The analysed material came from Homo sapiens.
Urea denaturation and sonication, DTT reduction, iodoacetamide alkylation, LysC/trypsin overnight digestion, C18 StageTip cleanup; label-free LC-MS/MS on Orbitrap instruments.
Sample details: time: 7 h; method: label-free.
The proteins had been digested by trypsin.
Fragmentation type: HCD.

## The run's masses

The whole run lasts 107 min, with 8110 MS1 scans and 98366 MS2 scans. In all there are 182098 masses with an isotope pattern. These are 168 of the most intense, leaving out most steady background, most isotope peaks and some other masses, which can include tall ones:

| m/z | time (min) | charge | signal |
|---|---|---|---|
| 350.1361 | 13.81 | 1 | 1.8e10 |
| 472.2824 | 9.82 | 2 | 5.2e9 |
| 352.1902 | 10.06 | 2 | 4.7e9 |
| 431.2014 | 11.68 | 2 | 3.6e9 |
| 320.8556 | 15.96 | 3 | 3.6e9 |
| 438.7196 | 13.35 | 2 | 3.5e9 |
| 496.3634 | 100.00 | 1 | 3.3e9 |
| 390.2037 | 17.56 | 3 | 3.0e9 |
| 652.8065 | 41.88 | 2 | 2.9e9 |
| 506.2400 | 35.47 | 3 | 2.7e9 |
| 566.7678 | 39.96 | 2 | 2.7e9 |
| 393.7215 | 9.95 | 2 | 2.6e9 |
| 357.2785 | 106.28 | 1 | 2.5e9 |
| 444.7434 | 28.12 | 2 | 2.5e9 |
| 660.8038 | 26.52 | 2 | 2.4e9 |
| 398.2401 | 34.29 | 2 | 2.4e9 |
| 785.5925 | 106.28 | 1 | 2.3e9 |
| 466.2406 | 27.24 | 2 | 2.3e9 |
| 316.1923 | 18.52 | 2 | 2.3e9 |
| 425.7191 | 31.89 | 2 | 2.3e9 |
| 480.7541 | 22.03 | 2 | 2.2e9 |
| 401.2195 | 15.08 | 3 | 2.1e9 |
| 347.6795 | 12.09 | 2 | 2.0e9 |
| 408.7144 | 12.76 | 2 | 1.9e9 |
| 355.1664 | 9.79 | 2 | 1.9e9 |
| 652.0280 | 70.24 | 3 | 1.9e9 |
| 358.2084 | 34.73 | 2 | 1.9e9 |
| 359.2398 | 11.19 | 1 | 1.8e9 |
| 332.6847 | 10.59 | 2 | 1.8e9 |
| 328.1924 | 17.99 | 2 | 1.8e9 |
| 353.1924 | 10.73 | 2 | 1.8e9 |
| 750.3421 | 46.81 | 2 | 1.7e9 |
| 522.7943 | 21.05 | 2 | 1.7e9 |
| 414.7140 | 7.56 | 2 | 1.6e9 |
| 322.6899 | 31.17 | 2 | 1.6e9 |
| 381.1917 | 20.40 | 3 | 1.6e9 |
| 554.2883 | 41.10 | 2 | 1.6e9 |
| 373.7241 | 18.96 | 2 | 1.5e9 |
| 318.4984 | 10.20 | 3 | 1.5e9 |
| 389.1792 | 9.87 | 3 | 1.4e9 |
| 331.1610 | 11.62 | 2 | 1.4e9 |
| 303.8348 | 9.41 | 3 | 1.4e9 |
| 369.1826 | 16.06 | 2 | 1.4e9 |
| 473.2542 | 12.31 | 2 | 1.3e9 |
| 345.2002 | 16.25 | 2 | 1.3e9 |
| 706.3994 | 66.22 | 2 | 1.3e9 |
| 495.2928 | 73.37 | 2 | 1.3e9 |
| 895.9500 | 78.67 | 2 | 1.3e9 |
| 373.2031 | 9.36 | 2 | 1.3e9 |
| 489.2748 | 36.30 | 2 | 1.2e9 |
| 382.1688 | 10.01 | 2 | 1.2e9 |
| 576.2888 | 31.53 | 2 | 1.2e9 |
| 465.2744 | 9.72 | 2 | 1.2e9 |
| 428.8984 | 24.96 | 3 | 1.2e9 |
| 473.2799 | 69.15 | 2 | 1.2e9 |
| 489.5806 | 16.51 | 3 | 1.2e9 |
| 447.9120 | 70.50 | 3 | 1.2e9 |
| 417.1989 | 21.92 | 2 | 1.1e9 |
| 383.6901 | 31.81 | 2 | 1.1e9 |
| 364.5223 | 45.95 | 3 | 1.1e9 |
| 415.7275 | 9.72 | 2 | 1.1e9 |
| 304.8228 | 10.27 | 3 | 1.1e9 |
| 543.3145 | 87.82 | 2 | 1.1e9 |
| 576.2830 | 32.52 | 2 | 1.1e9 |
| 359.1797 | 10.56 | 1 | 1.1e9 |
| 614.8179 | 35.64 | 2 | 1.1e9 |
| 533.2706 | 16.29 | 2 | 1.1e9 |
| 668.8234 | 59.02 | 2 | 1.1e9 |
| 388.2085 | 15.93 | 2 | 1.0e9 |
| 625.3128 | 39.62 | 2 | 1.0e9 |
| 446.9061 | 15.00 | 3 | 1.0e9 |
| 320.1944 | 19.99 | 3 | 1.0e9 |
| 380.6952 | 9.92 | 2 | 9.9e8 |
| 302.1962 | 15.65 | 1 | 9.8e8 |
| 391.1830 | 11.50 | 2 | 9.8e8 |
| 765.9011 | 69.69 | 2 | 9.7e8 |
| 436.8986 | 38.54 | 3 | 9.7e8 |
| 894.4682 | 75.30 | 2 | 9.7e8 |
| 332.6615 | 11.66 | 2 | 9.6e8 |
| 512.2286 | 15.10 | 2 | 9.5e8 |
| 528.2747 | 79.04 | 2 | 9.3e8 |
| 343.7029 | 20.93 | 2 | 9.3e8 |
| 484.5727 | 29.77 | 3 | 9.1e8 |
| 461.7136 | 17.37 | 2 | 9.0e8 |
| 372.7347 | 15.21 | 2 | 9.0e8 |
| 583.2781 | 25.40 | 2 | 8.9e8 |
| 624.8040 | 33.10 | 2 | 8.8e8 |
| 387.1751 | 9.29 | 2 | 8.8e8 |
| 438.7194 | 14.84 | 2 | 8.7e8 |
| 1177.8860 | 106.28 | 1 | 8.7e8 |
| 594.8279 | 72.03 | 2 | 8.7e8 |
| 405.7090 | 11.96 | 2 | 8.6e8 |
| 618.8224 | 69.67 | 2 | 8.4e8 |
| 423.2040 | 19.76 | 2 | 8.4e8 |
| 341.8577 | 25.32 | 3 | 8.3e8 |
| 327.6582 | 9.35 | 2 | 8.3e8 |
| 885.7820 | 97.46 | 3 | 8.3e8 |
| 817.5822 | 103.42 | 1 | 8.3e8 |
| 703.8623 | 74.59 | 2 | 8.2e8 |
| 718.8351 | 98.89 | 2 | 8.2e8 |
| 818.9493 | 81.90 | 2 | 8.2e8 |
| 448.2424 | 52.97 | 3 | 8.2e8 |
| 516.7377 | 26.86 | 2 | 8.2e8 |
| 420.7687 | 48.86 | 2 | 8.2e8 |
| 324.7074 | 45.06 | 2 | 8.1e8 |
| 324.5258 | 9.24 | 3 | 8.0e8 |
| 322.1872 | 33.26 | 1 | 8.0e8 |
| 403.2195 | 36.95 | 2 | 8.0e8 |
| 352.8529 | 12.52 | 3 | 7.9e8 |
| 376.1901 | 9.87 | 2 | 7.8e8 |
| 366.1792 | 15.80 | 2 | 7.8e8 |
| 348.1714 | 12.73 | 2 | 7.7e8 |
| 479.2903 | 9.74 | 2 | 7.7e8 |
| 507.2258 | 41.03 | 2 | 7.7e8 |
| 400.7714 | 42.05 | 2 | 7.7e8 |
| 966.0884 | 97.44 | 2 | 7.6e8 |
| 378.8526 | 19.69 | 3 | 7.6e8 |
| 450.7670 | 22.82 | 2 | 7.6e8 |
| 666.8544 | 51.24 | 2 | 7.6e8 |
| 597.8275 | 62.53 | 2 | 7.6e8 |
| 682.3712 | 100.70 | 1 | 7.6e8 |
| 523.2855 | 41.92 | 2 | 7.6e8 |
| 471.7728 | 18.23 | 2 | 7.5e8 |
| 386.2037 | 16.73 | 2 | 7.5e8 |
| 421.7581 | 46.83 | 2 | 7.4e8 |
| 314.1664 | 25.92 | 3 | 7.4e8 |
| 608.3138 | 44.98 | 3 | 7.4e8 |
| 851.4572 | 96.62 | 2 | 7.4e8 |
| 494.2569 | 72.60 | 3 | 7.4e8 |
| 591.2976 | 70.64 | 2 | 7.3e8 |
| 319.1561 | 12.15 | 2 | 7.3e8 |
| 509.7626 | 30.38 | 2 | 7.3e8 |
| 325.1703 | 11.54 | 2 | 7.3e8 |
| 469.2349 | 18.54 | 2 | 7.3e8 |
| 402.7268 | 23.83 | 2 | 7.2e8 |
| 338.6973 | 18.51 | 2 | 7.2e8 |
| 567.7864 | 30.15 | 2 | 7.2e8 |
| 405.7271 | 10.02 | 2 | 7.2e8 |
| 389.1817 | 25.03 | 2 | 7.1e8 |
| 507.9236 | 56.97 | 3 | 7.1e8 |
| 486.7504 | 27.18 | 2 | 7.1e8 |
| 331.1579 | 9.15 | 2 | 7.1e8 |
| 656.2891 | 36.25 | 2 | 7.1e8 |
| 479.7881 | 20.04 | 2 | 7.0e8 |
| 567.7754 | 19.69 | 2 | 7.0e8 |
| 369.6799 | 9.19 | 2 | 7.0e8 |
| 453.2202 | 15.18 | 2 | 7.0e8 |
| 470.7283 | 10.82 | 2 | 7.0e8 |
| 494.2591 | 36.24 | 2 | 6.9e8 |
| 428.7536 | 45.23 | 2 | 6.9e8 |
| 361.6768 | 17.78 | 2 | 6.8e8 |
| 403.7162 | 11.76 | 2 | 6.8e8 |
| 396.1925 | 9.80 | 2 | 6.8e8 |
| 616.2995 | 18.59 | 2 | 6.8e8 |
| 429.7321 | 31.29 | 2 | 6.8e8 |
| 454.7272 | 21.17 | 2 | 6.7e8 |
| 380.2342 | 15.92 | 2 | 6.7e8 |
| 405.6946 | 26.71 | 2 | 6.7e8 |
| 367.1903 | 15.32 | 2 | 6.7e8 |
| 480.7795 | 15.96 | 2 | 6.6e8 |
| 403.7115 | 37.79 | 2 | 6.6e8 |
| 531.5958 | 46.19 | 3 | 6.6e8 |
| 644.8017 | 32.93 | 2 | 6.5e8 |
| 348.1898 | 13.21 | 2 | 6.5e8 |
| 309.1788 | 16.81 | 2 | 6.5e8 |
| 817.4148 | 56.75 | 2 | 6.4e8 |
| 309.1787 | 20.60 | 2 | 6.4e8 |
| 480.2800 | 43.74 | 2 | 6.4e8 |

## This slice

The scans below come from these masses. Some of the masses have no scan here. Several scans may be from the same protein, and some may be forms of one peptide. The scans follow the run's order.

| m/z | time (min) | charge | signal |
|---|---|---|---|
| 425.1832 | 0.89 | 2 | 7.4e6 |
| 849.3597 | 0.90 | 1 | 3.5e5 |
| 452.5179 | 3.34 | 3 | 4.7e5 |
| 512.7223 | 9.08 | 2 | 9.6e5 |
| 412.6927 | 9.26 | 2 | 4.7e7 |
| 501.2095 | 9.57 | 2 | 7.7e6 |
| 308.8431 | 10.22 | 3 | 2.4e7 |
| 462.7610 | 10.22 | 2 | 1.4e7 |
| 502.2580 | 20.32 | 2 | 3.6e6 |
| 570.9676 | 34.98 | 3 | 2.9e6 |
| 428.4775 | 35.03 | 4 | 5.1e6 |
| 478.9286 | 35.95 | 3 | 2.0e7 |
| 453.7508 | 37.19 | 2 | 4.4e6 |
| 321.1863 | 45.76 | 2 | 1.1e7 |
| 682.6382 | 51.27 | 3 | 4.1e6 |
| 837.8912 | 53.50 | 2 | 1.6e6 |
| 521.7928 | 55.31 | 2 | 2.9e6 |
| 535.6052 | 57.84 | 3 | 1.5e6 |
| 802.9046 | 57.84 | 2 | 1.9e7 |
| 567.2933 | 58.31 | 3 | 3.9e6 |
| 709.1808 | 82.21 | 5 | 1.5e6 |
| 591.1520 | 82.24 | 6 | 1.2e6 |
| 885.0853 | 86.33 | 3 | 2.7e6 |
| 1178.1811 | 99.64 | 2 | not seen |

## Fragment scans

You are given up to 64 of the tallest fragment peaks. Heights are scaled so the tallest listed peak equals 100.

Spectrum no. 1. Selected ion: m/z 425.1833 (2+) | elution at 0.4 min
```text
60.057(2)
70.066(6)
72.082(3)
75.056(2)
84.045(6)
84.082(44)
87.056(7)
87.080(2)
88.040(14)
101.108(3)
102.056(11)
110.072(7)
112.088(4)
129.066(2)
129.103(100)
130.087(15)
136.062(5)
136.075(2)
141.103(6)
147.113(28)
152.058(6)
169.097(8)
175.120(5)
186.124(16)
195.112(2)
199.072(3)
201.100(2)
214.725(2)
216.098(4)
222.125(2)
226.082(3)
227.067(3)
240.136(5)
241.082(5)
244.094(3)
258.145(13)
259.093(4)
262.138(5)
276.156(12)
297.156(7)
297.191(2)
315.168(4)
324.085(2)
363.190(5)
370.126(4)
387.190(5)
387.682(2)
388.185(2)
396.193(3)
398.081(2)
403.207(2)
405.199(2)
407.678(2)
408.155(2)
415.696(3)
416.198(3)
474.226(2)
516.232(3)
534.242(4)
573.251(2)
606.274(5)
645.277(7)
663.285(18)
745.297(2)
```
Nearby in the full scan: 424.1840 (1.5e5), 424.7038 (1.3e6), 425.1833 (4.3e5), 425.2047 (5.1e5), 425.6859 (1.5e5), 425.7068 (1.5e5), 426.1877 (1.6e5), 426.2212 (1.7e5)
ID: NENESEK
Posterior probability: 0.85
From: Eukaryotic translation initiation factor 1A, X-chromosomal (EIF1AX, P47813) (or a close relative)
What each peak is: 147.113: y1; 276.156: y2; 363.190: y3; 606.274: y5; 244.094: b2; 129.103: y1-H2O; 130.087: y1-NH3; 258.145: y2-H2O; 474.226: y4-H2O; 226.082: b2-H2O; 227.067: b2-NH3; 87.056: a1; 216.098: a2; 84.045: immonium E-H2O; 84.082: immonium K-NH3; 101.108: immonium K; 102.056: immonium E

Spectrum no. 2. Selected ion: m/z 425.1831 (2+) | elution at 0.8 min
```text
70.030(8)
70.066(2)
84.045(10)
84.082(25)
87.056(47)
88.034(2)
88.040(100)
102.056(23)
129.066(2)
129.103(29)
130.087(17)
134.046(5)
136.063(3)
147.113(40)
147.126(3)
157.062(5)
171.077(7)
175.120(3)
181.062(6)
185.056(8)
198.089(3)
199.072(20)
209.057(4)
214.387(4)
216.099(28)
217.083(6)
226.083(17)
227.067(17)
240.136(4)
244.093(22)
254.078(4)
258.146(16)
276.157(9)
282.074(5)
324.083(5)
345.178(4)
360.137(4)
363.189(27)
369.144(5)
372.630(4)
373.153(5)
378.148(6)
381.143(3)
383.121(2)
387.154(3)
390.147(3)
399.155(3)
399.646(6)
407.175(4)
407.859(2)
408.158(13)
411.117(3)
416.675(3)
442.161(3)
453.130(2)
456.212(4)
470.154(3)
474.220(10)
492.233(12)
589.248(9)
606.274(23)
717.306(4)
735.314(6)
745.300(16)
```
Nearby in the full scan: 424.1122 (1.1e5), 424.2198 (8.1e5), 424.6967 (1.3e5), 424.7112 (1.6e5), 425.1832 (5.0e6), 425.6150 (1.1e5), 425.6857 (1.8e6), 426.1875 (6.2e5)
The same precursor as scan 1 and at about the same time. Shared peaks include that scan's b2, y1, y2, y3 and y5.
ID: NENESEK
Posterior probability: 0.99
From: Eukaryotic translation initiation factor 1A, X-chromosomal (EIF1AX, P47813) (or a close relative)
What each peak is: 147.113: y1; 276.157: y2; 363.189: y3; 492.233: y4; 606.274: y5; 735.314: y6; 244.093: b2; 129.103: y1-H2O; 130.087: y1-NH3; 258.146: y2-H2O; 345.178: y3-H2O; 474.220: y4-H2O; 589.248: y5-NH3; 717.306: y6-H2O; 226.083: b2-H2O; 227.067: b2-NH3; 470.154: b4-NH3; 87.056: a1; 216.099: a2; 416.675: precursor-NH3 2+; 199.072: int(ES-H2O); 217.083: int(ES); 84.045: immonium E-H2O; 84.082: immonium K-NH3; 102.056: immonium E

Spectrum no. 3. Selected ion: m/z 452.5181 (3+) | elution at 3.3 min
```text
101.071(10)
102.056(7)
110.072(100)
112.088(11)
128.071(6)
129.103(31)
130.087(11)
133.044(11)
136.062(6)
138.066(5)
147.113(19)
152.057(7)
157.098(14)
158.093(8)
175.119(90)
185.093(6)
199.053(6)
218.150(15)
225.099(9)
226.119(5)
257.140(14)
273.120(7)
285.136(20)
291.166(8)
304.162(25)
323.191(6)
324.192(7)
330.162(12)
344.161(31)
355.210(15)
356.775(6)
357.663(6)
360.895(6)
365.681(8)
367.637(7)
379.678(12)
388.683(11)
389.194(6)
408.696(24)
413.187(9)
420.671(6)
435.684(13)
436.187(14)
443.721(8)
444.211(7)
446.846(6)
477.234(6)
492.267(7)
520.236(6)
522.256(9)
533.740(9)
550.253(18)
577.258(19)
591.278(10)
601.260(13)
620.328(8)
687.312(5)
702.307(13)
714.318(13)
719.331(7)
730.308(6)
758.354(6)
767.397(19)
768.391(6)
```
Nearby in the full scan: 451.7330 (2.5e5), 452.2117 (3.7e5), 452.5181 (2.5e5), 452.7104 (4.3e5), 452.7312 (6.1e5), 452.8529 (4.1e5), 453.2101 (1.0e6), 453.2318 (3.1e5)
ID: C[+57.0215]ESHQHGSEER
Posterior probability: 0.99
From: S-adenosyl-L-methionine-dependent tRNA 4-demethylwyosine synthase TYW1 (TYW1, Q9NV66) (or a close relative)
What each peak is: 175.119: y1; 304.162: y2; 520.236: y4; 577.258: y5; 714.318: y6; 357.663: y6 2+; 533.740: y9 2+; 158.093: y1-NH3; 133.044: a1; 446.846: precursor-NH3 3+; 101.071: immonium Q; 102.056: immonium E; 110.072: immonium H; 112.088: immonium R-NH3

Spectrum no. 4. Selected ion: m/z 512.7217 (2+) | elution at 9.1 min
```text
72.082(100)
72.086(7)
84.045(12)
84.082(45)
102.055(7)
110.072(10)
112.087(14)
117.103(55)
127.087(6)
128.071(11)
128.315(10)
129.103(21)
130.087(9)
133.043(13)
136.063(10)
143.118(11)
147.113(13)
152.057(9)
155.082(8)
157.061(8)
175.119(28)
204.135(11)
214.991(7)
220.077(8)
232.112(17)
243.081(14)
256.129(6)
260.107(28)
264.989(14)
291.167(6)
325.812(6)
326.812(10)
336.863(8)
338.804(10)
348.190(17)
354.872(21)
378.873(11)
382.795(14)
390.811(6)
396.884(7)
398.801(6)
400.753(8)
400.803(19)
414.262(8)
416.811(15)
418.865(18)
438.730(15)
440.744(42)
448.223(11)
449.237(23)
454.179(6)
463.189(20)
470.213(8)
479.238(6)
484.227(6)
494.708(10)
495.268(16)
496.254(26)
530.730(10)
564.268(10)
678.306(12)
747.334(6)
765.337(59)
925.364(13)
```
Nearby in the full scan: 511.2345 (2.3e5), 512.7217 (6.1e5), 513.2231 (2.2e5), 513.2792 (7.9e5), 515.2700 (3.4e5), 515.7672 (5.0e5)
ID: VC[+57.0215]SNDTGSGK
Posterior probability: 0.99
From: DNA-directed RNA polymerase I subunit RPA2 (POLR1B, Q9H9Y6)
What each peak is: 147.113: y1; 204.135: y2; 291.167: y3; 348.190: y4; 449.237: y5; 564.268: y6; 678.306: y7; 765.337: y8; 925.364: y9; 463.189: y9 2+; 260.107: b2; 129.103: y1-H2O; 130.087: y1-NH3; 747.334: y8-H2O; 232.112: a2; 72.082: immonium V; 84.082: immonium K-NH3; 133.043: immonium C(cam)

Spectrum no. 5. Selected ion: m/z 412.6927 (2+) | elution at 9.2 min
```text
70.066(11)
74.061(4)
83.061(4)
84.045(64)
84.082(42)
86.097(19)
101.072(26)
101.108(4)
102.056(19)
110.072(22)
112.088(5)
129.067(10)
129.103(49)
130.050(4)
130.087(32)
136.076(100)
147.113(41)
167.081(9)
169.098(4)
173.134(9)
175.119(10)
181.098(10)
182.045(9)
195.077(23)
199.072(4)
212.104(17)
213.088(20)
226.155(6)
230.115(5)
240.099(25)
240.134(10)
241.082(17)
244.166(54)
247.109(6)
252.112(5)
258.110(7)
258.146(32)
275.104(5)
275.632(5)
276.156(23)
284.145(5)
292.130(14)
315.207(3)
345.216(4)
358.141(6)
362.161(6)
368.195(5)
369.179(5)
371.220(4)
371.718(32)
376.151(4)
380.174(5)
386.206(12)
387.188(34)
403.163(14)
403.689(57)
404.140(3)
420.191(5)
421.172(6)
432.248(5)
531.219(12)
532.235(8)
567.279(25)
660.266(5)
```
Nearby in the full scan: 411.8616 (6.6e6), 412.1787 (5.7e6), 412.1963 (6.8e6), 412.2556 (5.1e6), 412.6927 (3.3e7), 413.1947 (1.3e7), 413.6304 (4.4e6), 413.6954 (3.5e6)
ID: no reliable match

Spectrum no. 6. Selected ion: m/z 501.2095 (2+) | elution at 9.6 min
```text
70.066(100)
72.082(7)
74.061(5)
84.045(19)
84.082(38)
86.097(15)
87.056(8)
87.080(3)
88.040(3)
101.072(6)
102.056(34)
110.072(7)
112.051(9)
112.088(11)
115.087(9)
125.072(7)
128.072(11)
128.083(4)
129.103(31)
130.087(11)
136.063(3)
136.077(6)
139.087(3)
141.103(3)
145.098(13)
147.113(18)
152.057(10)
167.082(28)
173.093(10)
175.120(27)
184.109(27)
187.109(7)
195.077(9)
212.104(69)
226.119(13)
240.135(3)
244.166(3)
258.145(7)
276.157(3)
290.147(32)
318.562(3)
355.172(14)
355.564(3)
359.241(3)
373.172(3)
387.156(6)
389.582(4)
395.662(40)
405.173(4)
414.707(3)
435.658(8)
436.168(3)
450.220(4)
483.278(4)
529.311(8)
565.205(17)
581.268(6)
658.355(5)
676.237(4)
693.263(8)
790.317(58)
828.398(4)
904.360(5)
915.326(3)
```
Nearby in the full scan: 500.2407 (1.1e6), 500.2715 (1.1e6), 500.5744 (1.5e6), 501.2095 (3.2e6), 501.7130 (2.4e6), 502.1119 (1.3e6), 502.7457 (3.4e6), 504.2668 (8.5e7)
ID: PNPQC[+57.0215]DDR
Posterior probability: 0.99
From: Ubiquitin-like modifier-activating enzyme 5 (UBA5, Q9GZZ9)
What each peak is: 175.120: y1; 290.147: y2; 405.173: y3; 565.205: y4; 693.263: y5; 790.317: y6; 395.662: y6 2+; 904.360: y7; 212.104: b2; 676.237: y5-NH3; 195.077: b2-NH3; 184.109: a2; 226.119: int(PQ); 70.066: immonium P; 84.045: immonium Q-NH3; 87.056: immonium N; 88.040: immonium D; 101.072: immonium Q; 112.088: immonium R-NH3

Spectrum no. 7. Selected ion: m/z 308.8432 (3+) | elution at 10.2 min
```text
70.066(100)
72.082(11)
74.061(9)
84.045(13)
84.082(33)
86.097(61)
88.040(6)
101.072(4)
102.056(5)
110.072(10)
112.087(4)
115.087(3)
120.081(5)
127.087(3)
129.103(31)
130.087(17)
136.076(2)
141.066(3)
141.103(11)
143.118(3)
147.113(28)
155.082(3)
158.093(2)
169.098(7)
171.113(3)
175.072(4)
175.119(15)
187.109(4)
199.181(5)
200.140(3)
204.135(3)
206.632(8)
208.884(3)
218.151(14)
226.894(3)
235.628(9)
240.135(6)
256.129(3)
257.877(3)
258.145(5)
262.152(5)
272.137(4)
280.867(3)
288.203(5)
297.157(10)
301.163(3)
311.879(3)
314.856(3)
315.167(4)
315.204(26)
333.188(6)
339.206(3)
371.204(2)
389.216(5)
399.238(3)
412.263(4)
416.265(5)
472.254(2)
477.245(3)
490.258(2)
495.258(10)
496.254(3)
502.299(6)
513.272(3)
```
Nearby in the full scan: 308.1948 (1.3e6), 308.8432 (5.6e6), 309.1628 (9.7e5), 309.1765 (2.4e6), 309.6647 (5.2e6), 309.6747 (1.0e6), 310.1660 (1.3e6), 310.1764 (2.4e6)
ID: EKPTGPPAK
Posterior probability: 0.99
From: Allograft inflammatory factor 1 (AIF1, P55008)
What each peak is: 147.113: y1; 74.061: y1 2+; 218.151: y2; 315.204: y3; 412.263: y4; 206.632: y4 2+; 258.145: b2; 513.272: b5; 129.103: y1-H2O; 130.087: y1-NH3; 200.140: y2-H2O; 240.135: b2-H2O; 169.098: b3-H2O 2+; 495.258: b5-H2O; 102.056: a1; 127.087: int(GP-CO); 155.082: int(GP); 256.129: int(PTG); 70.066: immonium P; 84.045: immonium E-H2O; 84.082: immonium K-NH3

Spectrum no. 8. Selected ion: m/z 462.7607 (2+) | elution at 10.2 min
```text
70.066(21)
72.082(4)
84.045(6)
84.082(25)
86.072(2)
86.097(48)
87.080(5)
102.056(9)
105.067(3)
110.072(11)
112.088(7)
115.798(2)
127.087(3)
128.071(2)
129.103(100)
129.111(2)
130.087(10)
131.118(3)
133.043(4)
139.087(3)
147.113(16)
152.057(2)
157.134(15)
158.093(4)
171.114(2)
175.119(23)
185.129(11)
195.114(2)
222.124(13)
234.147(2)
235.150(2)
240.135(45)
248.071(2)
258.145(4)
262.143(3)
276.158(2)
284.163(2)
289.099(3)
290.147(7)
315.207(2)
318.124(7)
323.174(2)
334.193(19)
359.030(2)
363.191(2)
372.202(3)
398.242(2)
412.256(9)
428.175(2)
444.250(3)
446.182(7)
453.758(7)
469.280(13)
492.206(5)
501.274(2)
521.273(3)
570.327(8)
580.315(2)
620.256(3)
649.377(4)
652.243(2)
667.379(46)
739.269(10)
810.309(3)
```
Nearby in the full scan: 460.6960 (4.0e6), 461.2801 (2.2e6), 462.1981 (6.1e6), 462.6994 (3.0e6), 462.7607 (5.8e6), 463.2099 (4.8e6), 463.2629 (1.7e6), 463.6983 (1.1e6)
The same neutral mass as scan 7, in a different charge state and at about the same time. Shared peaks include that scan's b2, y1, y3 and y4.
ID: EKPTGPPAK
Posterior probability: 0.99
From: Allograft inflammatory factor 1 (AIF1, P55008)
What each peak is: 147.113: y1; 315.207: y3; 412.256: y4; 469.280: y5; 570.327: y6; 667.379: y7; 334.193: y7 2+; 398.242: y8 2+; 258.145: b2; 129.103: y1-H2O; 130.087: y1-NH3; 649.377: y7-H2O; 240.135: b2-H2O; 102.056: a1; 453.758: precursor-H2O 2+; 323.174: int(GPPA); 521.273: int(PTGPPA); 70.066: immonium P; 84.045: immonium E-H2O; 84.082: immonium K-NH3

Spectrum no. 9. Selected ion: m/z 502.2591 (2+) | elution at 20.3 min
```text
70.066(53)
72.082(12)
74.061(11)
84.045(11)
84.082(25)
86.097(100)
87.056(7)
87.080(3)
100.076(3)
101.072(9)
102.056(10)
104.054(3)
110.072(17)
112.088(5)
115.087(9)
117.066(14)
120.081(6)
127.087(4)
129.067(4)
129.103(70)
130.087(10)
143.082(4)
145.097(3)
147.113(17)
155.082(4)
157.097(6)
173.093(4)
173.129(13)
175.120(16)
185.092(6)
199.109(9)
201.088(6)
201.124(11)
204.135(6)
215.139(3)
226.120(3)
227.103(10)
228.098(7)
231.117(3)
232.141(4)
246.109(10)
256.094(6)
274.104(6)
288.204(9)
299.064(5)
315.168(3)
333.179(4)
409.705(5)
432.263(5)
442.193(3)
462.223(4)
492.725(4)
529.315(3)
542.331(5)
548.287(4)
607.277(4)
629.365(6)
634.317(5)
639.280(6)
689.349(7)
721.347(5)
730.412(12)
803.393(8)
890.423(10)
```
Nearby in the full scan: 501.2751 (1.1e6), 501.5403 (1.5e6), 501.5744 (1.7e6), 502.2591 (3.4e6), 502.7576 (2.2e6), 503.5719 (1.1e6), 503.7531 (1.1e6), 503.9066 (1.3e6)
ID: ISNGGLEEGK
Posterior probability: 0.99
From: Ubiquitin-like modifier-activating enzyme 5 (UBA5, Q9GZZ9)
What each peak is: 147.113: y1; 204.135: y2; 333.179: y3; 462.223: y4; 689.349: y7; 803.393: y8; 890.423: y9; 201.124: b2; 315.168: b3; 129.103: y1-H2O; 130.087: y1-NH3; 173.129: a2; 84.045: immonium E-H2O; 84.082: immonium K-NH3; 86.097: immonium L/I; 87.056: immonium N; 102.056: immonium E

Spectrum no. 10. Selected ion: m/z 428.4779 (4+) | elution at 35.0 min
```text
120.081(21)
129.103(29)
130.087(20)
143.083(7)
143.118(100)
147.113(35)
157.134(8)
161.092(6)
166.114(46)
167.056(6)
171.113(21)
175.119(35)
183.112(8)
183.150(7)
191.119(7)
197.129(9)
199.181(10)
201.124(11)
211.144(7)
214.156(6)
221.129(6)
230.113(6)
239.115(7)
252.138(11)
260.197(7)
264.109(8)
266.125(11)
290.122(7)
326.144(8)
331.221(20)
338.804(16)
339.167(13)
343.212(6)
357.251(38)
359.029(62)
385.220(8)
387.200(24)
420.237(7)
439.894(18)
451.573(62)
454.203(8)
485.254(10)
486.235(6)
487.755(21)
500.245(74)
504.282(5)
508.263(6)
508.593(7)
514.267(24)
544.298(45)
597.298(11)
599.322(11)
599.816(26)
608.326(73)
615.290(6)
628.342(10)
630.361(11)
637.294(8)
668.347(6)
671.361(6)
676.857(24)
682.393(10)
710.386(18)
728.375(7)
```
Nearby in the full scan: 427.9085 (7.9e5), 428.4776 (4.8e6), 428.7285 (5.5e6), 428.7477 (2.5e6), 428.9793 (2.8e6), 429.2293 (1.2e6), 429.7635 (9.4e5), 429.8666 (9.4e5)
ID: AVSTHQITQLEGDRR
Posterior probability: 0.99
From: Syntaxin-8 (STX8, Q9UNK0)
What each peak is: 175.119: y1; 331.221: y2; 166.114: y2 2+; 252.138: y4 2+; 487.755: y8 2+; 544.298: y9 2+; 608.326: y10 2+; 676.857: y11 2+; 451.573: y11 3+; 485.254: y12 3+; 514.267: y13 3+; 171.113: b2; 615.290: y5-NH3; 728.375: y6-NH3; 599.322: y10-H2O 2+; 599.816: y10-NH3 2+; 668.347: y11-NH3 2+; 143.118: a2; 230.113: int(TQ); 239.115: int(TH); 266.125: int(HQ); 326.144: int(STH); 454.203: int(STHQ)

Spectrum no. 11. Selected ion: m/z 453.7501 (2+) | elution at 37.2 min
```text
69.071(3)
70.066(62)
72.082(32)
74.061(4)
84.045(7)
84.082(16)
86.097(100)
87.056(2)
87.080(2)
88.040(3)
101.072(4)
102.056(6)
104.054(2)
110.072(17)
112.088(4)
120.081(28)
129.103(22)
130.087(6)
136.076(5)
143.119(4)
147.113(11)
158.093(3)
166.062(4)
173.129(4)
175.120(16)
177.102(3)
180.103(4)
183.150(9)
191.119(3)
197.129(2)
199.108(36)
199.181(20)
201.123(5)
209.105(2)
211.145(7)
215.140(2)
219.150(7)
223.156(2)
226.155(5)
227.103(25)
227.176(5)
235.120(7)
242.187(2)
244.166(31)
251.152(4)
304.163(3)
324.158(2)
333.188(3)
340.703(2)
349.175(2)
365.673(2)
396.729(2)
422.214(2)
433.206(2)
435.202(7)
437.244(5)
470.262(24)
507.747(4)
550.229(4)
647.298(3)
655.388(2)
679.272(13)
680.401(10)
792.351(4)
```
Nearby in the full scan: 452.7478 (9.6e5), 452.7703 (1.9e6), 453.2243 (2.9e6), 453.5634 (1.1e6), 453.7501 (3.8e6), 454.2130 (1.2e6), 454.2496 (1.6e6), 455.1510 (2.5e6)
ID: PEPIPEPK
Posterior probability: 0.95
From: Serine/arginine repetitive matrix protein 1 (SRRM1, Q8IYB3)
What each peak is: 147.113: y1; 244.166: y2; 470.262: y4; 680.401: y6; 340.703: y6 2+; 227.103: b2; 324.158: b3; 437.244: b4; 129.103: y1-H2O; 130.087: y1-NH3; 226.155: y2-H2O; 199.108: a2; 183.150: int(PI-CO); 211.145: int(PI); 70.066: immonium P; 84.045: immonium E-H2O; 84.082: immonium K-NH3; 86.097: immonium L/I; 102.056: immonium E

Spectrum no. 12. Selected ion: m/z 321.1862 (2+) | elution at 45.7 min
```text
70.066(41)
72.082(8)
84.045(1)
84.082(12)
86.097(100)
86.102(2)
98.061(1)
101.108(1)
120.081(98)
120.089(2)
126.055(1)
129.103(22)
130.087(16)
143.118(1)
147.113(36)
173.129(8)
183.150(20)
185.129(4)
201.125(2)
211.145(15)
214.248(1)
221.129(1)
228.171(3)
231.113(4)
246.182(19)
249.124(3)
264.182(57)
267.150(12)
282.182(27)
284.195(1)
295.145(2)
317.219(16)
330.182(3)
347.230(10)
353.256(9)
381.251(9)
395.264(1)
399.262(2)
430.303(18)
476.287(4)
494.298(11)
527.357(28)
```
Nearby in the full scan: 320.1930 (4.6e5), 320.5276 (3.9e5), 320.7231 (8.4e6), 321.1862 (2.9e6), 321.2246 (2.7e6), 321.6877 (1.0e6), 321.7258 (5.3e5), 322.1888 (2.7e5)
ID: no confident match

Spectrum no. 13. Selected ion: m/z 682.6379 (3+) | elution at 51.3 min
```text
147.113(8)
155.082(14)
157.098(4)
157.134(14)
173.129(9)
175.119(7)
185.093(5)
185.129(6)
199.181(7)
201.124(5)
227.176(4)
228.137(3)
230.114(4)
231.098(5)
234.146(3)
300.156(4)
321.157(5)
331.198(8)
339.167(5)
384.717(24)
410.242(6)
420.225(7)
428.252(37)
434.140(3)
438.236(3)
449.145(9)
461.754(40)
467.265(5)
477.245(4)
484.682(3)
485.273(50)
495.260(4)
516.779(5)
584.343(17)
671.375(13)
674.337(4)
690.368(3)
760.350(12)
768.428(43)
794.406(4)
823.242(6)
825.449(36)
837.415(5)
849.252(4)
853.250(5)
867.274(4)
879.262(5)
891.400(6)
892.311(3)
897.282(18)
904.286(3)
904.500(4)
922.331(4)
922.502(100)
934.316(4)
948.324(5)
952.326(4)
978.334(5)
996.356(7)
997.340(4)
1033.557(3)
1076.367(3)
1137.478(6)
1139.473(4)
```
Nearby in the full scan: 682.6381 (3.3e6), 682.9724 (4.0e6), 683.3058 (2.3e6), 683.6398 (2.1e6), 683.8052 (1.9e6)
ID: ALSGTSPDDVQPGPSVGPPSK + an iron(III) ion in place of three protons (+52.911 Da) (site open)
Posterior probability: 0.90
From: Nitric oxide synthase-interacting protein (NOSIP, Q9Y314)
What each peak is: 147.113: y1; 234.146: y2; 331.198: y3; 428.252: y4; 485.273: y5; 584.343: y6; 671.375: y7; 768.428: y8; 384.717: y8 2+; 825.449: y9; 922.502: y10; 461.754: y10 2+; 185.129: b2; 897.282: b9; 996.356: b10; 157.098: y3-H2O 2+; 410.242: y4-H2O; 467.265: y5-H2O; 904.500: y10-H2O; 516.779: y11-H2O 2+; 978.334: b10-H2O; 157.134: a2; 155.082: int(PG); 173.129: int(LS-CO); 185.093: int(SP); 201.124: int(LS); 228.137: int(VQ); 339.167: int(PGPS); 438.236: int(PGPSV); 495.260: int(PGPSVG)

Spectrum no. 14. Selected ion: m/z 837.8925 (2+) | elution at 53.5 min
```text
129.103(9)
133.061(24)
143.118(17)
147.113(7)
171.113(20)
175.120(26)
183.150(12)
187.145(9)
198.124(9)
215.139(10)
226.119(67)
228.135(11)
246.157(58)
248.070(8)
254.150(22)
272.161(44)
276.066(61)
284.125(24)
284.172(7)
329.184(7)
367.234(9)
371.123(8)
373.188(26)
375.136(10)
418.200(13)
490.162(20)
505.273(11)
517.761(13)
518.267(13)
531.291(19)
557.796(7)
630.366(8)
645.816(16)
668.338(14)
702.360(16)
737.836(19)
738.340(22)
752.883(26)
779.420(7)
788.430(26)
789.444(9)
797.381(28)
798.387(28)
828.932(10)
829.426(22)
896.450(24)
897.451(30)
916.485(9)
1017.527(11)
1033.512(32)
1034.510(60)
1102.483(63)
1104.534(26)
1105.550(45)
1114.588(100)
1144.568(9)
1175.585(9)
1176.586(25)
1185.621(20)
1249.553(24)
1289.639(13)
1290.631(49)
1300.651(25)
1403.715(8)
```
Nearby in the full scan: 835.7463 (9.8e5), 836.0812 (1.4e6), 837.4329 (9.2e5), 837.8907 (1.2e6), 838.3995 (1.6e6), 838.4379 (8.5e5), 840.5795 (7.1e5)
ID: DC[+57.0215]VDAPTQGTVLGDAR
Posterior probability: 0.99
From: Large neutral amino acids transporter small subunit 3 (SLC43A1, O75387)
What each peak is: 175.120: y1; 246.157: y2; 531.291: y5; 630.366: y6; 788.430: y8; 916.485: y9; 1017.527: y10; 1114.588: y11; 557.796: y11 2+; 1185.621: y12; 1300.651: y13; 276.066: b2; 375.136: b3; 490.162: b4; 248.070: a2; 284.125: int(DAP)
Apparently also in the isolation window: GITINAAHVEYSTAAR/2 at m/z 837.44, with 171.113: b2; 272.161: b3; 505.273: y5; 668.338: y6; 797.381: y7; 896.450: y8; 1033.512: y9; 1175.585: y11

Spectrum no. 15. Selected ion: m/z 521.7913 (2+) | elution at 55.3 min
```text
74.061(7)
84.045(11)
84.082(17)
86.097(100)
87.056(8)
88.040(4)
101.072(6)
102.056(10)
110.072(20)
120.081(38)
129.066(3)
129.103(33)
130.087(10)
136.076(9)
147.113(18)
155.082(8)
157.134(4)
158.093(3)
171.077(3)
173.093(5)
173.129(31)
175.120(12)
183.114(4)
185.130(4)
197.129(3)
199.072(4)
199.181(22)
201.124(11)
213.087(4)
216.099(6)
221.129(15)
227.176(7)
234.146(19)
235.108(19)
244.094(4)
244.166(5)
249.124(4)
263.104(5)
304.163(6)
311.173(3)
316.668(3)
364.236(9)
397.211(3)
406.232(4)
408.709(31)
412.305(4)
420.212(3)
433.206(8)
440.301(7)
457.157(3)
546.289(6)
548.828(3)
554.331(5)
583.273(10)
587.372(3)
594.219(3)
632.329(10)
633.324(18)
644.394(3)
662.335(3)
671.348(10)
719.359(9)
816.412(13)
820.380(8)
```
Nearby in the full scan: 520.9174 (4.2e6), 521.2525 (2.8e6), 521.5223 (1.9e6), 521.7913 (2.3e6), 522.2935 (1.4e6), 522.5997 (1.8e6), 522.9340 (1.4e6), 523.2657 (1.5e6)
ID: LLPGLEADSK
Posterior probability: 0.99
From: Dynein axonemal assembly factor 5 (DNAAF5, Q86Y56)
What each peak is: 147.113: y1; 234.146: y2; 420.212: y4; 662.335: y6; 719.359: y7; 816.412: y8; 408.709: y8 2+; 227.176: b2; 129.103: y1-H2O; 130.087: y1-NH3; 199.181: a2; 397.211: int(PGLE); 583.273: int(PGLEAD); 84.045: immonium E-H2O; 84.082: immonium K-NH3; 86.097: immonium L/I; 88.040: immonium D; 102.056: immonium E

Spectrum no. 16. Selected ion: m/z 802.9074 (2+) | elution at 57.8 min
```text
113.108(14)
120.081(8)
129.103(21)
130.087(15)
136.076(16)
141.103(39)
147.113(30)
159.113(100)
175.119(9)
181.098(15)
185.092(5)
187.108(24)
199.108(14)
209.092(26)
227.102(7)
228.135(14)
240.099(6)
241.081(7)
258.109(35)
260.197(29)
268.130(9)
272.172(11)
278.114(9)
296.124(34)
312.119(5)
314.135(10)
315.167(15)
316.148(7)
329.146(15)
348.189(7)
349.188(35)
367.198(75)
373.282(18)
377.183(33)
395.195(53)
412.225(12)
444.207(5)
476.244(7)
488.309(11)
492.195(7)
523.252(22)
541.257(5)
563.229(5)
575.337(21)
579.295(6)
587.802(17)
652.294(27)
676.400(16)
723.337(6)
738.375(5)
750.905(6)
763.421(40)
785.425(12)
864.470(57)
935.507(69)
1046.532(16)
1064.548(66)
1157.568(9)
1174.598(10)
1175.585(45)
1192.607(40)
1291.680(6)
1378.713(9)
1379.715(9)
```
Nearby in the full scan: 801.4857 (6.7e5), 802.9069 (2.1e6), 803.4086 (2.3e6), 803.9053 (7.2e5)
ID: EPSVQEATSTSDILK
Posterior probability: 0.99
From: Serine/arginine repetitive matrix protein 1 (SRRM1, Q8IYB3)
What each peak is: 147.113: y1; 260.197: y2; 373.282: y3; 488.309: y4; 575.337: y5; 763.421: y7; 864.470: y8; 935.507: y9; 1064.548: y10; 1192.607: y11; 1291.680: y12; 1378.713: y13; 738.375: y14 2+; 227.102: b2; 314.135: b3; 541.257: b5; 129.103: y1-H2O; 130.087: y1-NH3; 1046.532: y10-H2O; 1174.598: y11-H2O; 1175.585: y11-NH3; 587.802: y11-H2O 2+; 209.092: b2-H2O; 296.124: b3-H2O; 395.195: b4-H2O; 523.252: b5-H2O; 652.294: b6-H2O; 723.337: b7-H2O; 199.108: a2; 159.113: int(SV-CO); 185.092: int(PS); 187.108: int(SV); 228.135: int(VQ); 240.099: int(QE-H2O); 258.109: int(QE); 315.167: int(SVQ); 316.148: int(SDI); 329.146: int(QEA); 444.207: int(SVQE); 1379.715: y13 13C

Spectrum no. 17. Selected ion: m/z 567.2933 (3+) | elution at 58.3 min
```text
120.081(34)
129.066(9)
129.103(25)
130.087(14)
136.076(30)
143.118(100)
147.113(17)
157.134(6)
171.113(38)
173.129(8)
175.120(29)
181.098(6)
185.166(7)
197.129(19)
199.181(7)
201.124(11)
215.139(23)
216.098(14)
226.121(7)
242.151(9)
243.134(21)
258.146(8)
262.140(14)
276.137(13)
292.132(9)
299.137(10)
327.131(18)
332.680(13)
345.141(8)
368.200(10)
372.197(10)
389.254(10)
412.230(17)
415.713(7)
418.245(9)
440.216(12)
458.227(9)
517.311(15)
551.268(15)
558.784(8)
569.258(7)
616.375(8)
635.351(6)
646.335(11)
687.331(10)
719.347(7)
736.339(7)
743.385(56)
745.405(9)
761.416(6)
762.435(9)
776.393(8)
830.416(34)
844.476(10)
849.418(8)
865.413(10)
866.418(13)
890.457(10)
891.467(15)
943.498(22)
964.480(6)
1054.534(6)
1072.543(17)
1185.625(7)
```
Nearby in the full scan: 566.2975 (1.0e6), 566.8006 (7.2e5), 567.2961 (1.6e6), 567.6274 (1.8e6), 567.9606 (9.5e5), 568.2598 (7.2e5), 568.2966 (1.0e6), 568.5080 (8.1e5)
ID: AVESGALELSPSFHQK
Posterior probability: 0.99
From: Valine--tRNA ligase, mitochondrial (VARS2, Q5ST30)
What each peak is: 147.113: y1; 412.230: y3; 646.335: y5; 743.385: y6; 372.197: y6 2+; 830.416: y7; 415.713: y7 2+; 943.498: y8; 1072.543: y9; 1185.625: y10; 171.113: b2; 1054.534: b11; 129.103: y1-H2O; 130.087: y1-NH3; 258.146: y2-NH3; 143.118: a2; 129.066: int(GA); 173.129: int(LS-CO); 201.124: int(LS); 215.139: int(LE-CO); 216.098: int(SGA); 242.151: int(GAL); 243.134: int(LE); 345.141: int(ESGA); 120.081: immonium F

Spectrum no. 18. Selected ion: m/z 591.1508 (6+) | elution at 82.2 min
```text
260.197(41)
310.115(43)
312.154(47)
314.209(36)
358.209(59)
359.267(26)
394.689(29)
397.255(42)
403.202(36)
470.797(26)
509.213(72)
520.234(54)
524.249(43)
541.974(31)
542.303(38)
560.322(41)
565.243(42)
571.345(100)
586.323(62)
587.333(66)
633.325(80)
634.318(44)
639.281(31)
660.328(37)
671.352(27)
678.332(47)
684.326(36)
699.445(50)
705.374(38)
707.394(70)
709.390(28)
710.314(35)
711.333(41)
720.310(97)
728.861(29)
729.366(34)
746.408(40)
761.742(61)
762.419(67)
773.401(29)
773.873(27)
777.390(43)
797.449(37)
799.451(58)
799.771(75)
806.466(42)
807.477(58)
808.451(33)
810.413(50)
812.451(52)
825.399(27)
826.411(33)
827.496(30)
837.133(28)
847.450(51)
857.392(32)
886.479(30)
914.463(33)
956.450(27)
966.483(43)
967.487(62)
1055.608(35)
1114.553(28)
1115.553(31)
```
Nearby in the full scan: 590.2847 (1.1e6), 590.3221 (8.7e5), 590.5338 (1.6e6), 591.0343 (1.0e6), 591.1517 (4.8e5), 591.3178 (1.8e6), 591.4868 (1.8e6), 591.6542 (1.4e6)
ID: AQGHDPNLSLLLGIHSQHPETQLDLQKPDVIK
Posterior probability: 0.90
From: Isoform 2 of Centrosomal protein of 85 kDa (CEP85, Q6P2H3-2)
What each peak is: 260.197: y2; 359.267: y3; 571.345: y5; 699.445: y6; 827.496: y7; 470.797: y8 2+; 1055.608: y9; 812.451: y14 2+; 541.974: y14 3+; 761.742: y20 3+; 799.451: y21 3+; 837.133: y22 3+; 509.213: b5; 720.310: b7; 1114.553: b21-H2O 2+; 310.115: int(GHD); 312.154: int(PDV); 314.209: int(LSL); 684.326: int(PETQLD); 542.303: y14 3+ 13C

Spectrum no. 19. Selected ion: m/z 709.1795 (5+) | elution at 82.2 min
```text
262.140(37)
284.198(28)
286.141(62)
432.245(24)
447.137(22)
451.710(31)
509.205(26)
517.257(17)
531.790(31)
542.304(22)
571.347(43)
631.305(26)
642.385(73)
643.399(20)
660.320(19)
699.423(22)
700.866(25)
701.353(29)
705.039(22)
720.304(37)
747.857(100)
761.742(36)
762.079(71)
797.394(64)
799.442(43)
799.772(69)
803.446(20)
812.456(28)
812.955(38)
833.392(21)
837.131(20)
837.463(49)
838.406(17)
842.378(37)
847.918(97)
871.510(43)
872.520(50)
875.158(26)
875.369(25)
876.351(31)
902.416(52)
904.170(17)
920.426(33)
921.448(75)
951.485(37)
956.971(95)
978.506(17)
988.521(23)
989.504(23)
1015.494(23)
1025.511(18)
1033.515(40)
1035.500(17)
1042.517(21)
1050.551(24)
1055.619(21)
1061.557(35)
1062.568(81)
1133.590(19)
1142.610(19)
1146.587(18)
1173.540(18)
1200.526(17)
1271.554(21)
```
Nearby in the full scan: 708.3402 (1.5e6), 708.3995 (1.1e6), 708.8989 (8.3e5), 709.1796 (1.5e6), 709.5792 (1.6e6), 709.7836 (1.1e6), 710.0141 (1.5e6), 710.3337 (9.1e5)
The same neutral mass as scan 18, in a different charge state and at about the same time. Recurring here: that scan's b5, b7, y5, y9, y14 2+, y20 3+, y21 3+ and y22 3+.
ID: AQGHDPNLSLLLGIHSQHPETQLDLQKPDVIK
Posterior probability: 0.90
From: Isoform 2 of Centrosomal protein of 85 kDa (CEP85, Q6P2H3-2)
What each peak is: 571.347: y5; 1055.619: y9; 812.456: y14 2+; 988.521: y17 2+; 705.039: y18 3+; 761.742: y20 3+; 799.442: y21 3+; 837.131: y22 3+; 509.205: b5; 720.304: b7; 833.392: b8; 920.426: b9; 1033.515: b10; 517.257: b10 2+; 1146.587: b11; 803.446: y14-H2O 2+; 1133.590: y20-NH3 2+; 902.416: b9-H2O; 451.710: b9-H2O 2+; 1015.494: b10-H2O; 951.485: b18-NH3 2+; 284.198: int(LLG); 762.079: y20 3+ 13C; 799.772: y21 3+ 13C; 812.955: y14 2+ 13C; 837.463: y22 3+ 13C

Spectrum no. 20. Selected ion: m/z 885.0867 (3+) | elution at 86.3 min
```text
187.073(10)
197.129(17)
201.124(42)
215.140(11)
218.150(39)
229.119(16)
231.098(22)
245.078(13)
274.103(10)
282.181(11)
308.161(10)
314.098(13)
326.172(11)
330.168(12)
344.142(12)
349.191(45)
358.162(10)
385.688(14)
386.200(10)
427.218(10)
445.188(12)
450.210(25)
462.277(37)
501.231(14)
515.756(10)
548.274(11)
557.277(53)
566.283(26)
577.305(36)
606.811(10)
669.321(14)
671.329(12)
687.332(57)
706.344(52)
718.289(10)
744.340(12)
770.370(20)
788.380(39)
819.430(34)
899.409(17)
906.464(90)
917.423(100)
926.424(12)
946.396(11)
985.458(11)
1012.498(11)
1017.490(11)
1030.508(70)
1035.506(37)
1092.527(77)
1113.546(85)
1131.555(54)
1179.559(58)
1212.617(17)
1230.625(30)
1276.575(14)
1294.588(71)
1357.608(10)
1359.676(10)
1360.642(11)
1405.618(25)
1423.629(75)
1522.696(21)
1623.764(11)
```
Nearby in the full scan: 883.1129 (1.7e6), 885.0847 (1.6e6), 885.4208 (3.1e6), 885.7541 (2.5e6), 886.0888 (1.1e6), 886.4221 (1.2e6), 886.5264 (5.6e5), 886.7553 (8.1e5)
ID: KQEDSVTELTVEDSGESLEDLMAK
Posterior probability: 0.99
From: Ubiquitin-like modifier-activating enzyme 5 (UBA5, Q9GZZ9)
What each peak is: 218.150: y2; 349.191: y3; 462.277: y4; 577.305: y5; 706.344: y6; 819.430: y7; 906.464: y8; 1035.506: y9; 1092.527: y10; 1179.559: y11; 1294.588: y12; 1423.629: y13; 1522.696: y14; 386.200: b3; 501.231: b4; 687.332: b6; 788.380: b7; 917.423: b8; 1030.508: b9; 515.756: b9 2+; 1131.555: b10; 566.283: b10 2+; 1230.625: b11; 1359.676: b12; 201.124: y2-NH3; 1017.490: y9-H2O; 1276.575: y12-H2O; 1405.618: y13-H2O; 669.321: b6-H2O; 770.370: b7-H2O; 385.688: b7-H2O 2+; 899.409: b8-H2O; 450.210: b8-H2O 2+; 1012.498: b9-H2O; 1113.546: b10-H2O; 557.277: b10-H2O 2+; 1212.617: b11-H2O; 606.811: b11-H2O 2+; 671.329: b12-H2O 2+; 187.073: int(GE); 197.129: int(LT-H2O); 215.140: int(LT); 229.119: int(VE); 231.098: int(TE); 245.078: int(ED); 274.103: int(SGE); 330.168: int(VTE); 358.162: int(LED)

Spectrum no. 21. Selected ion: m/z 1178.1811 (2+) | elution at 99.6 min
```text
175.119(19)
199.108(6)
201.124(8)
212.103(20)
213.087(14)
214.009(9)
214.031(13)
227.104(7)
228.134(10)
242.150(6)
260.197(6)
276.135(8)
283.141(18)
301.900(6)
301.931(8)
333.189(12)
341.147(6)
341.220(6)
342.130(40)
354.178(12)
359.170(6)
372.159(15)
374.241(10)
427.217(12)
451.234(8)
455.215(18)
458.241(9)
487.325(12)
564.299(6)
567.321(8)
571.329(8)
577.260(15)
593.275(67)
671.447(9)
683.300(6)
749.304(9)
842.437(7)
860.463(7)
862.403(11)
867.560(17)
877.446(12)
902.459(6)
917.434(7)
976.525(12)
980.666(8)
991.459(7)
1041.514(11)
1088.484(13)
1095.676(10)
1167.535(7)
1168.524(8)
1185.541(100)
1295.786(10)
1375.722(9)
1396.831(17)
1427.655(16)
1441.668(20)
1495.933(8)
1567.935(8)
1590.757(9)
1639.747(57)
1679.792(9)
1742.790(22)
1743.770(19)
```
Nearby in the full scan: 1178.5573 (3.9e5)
ID: GFATVLAEAVTSLDLPVAIINLK
Posterior probability: 0.99
From: S-adenosyl-L-methionine-dependent tRNA 4-demethylwyosine synthase TYW1 (TYW1, Q9NV66) (or a close relative)
What each peak is: 260.197: y2; 374.241: y3; 487.325: y4; 671.447: y6; 867.560: y8; 980.666: y9; 1095.676: y10; 1295.786: y12; 1396.831: y13; 1495.933: y14; 276.135: b3; 860.463: b9; 1375.722: b14; 359.170: b4-H2O; 458.241: b5-H2O; 571.329: b6-H2O; 842.437: b9-H2O

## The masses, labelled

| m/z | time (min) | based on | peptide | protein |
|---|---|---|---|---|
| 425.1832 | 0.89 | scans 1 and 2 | NENESEK | EIF1AX (or a close relative) |
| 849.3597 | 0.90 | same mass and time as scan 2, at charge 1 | NENESEK | EIF1AX (or a close relative) |
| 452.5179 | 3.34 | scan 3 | C[+57.0215]ESHQHGSEER | TYW1 (or a close relative) |
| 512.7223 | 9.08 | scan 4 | VC[+57.0215]SNDTGSGK | POLR1B |
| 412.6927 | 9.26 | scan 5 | unlabelled | - |
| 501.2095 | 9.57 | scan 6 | PNPQC[+57.0215]DDR | UBA5 |
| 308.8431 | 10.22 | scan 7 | EKPTGPPAK | AIF1 |
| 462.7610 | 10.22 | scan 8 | EKPTGPPAK | AIF1 |
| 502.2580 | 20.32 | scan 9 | ISNGGLEEGK | UBA5 |
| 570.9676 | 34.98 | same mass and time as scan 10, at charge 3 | AVSTHQITQLEGDRR | STX8 |
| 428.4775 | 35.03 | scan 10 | AVSTHQITQLEGDRR | STX8 |
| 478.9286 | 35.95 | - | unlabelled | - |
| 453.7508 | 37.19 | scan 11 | PEPIPEPK | SRRM1 |
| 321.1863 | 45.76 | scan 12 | unlabelled | - |
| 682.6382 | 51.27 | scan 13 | ALSGTSPDDVQPGPSVGPPSK plus an iron(III) ion in place of three protons (+52.911 Da), site not determined | NOSIP |
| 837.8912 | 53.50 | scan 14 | DC[+57.0215]VDAPTQGTVLGDAR | SLC43A1 |
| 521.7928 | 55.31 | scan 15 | LLPGLEADSK | DNAAF5 |
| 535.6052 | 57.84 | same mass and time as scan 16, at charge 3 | EPSVQEATSTSDILK | SRRM1 |
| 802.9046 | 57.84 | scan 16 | EPSVQEATSTSDILK | SRRM1 |
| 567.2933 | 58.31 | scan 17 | AVESGALELSPSFHQK | VARS2 |
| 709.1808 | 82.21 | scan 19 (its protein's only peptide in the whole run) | AQGHDPNLSLLLGIHSQHPETQLDLQKPDVIK | CEP85 (rests on one peptide) |
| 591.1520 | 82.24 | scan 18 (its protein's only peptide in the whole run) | AQGHDPNLSLLLGIHSQHPETQLDLQKPDVIK | CEP85 (rests on one peptide) |
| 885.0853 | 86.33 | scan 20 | KQEDSVTELTVEDSGESLEDLMAK | UBA5 |
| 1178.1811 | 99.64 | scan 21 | GFATVLAEAVTSLDLPVAIINLK | TYW1 (or a close relative) |

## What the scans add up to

- Scans 3 and 21: 2 peptides of S-adenosyl-L-methionine-dependent tRNA 4-demethylwyosine synthase TYW1 (TYW1, Q9NV66). These scans cover residues 92-114 and 261-271 of its 732 residues. Each could also come from a close relative.
- Scans 6, 9 and 20: 3 peptides of Ubiquitin-like modifier-activating enzyme 5 (UBA5, Q9GZZ9). These scans cover residues 164-173, 299-306 and 377-400 of its 404 residues.
- Scans 11 and 16: 2 peptides of Serine/arginine repetitive matrix protein 1 (SRRM1, Q8IYB3). These scans cover residues 232-246 and 250-257 of its 904 residues.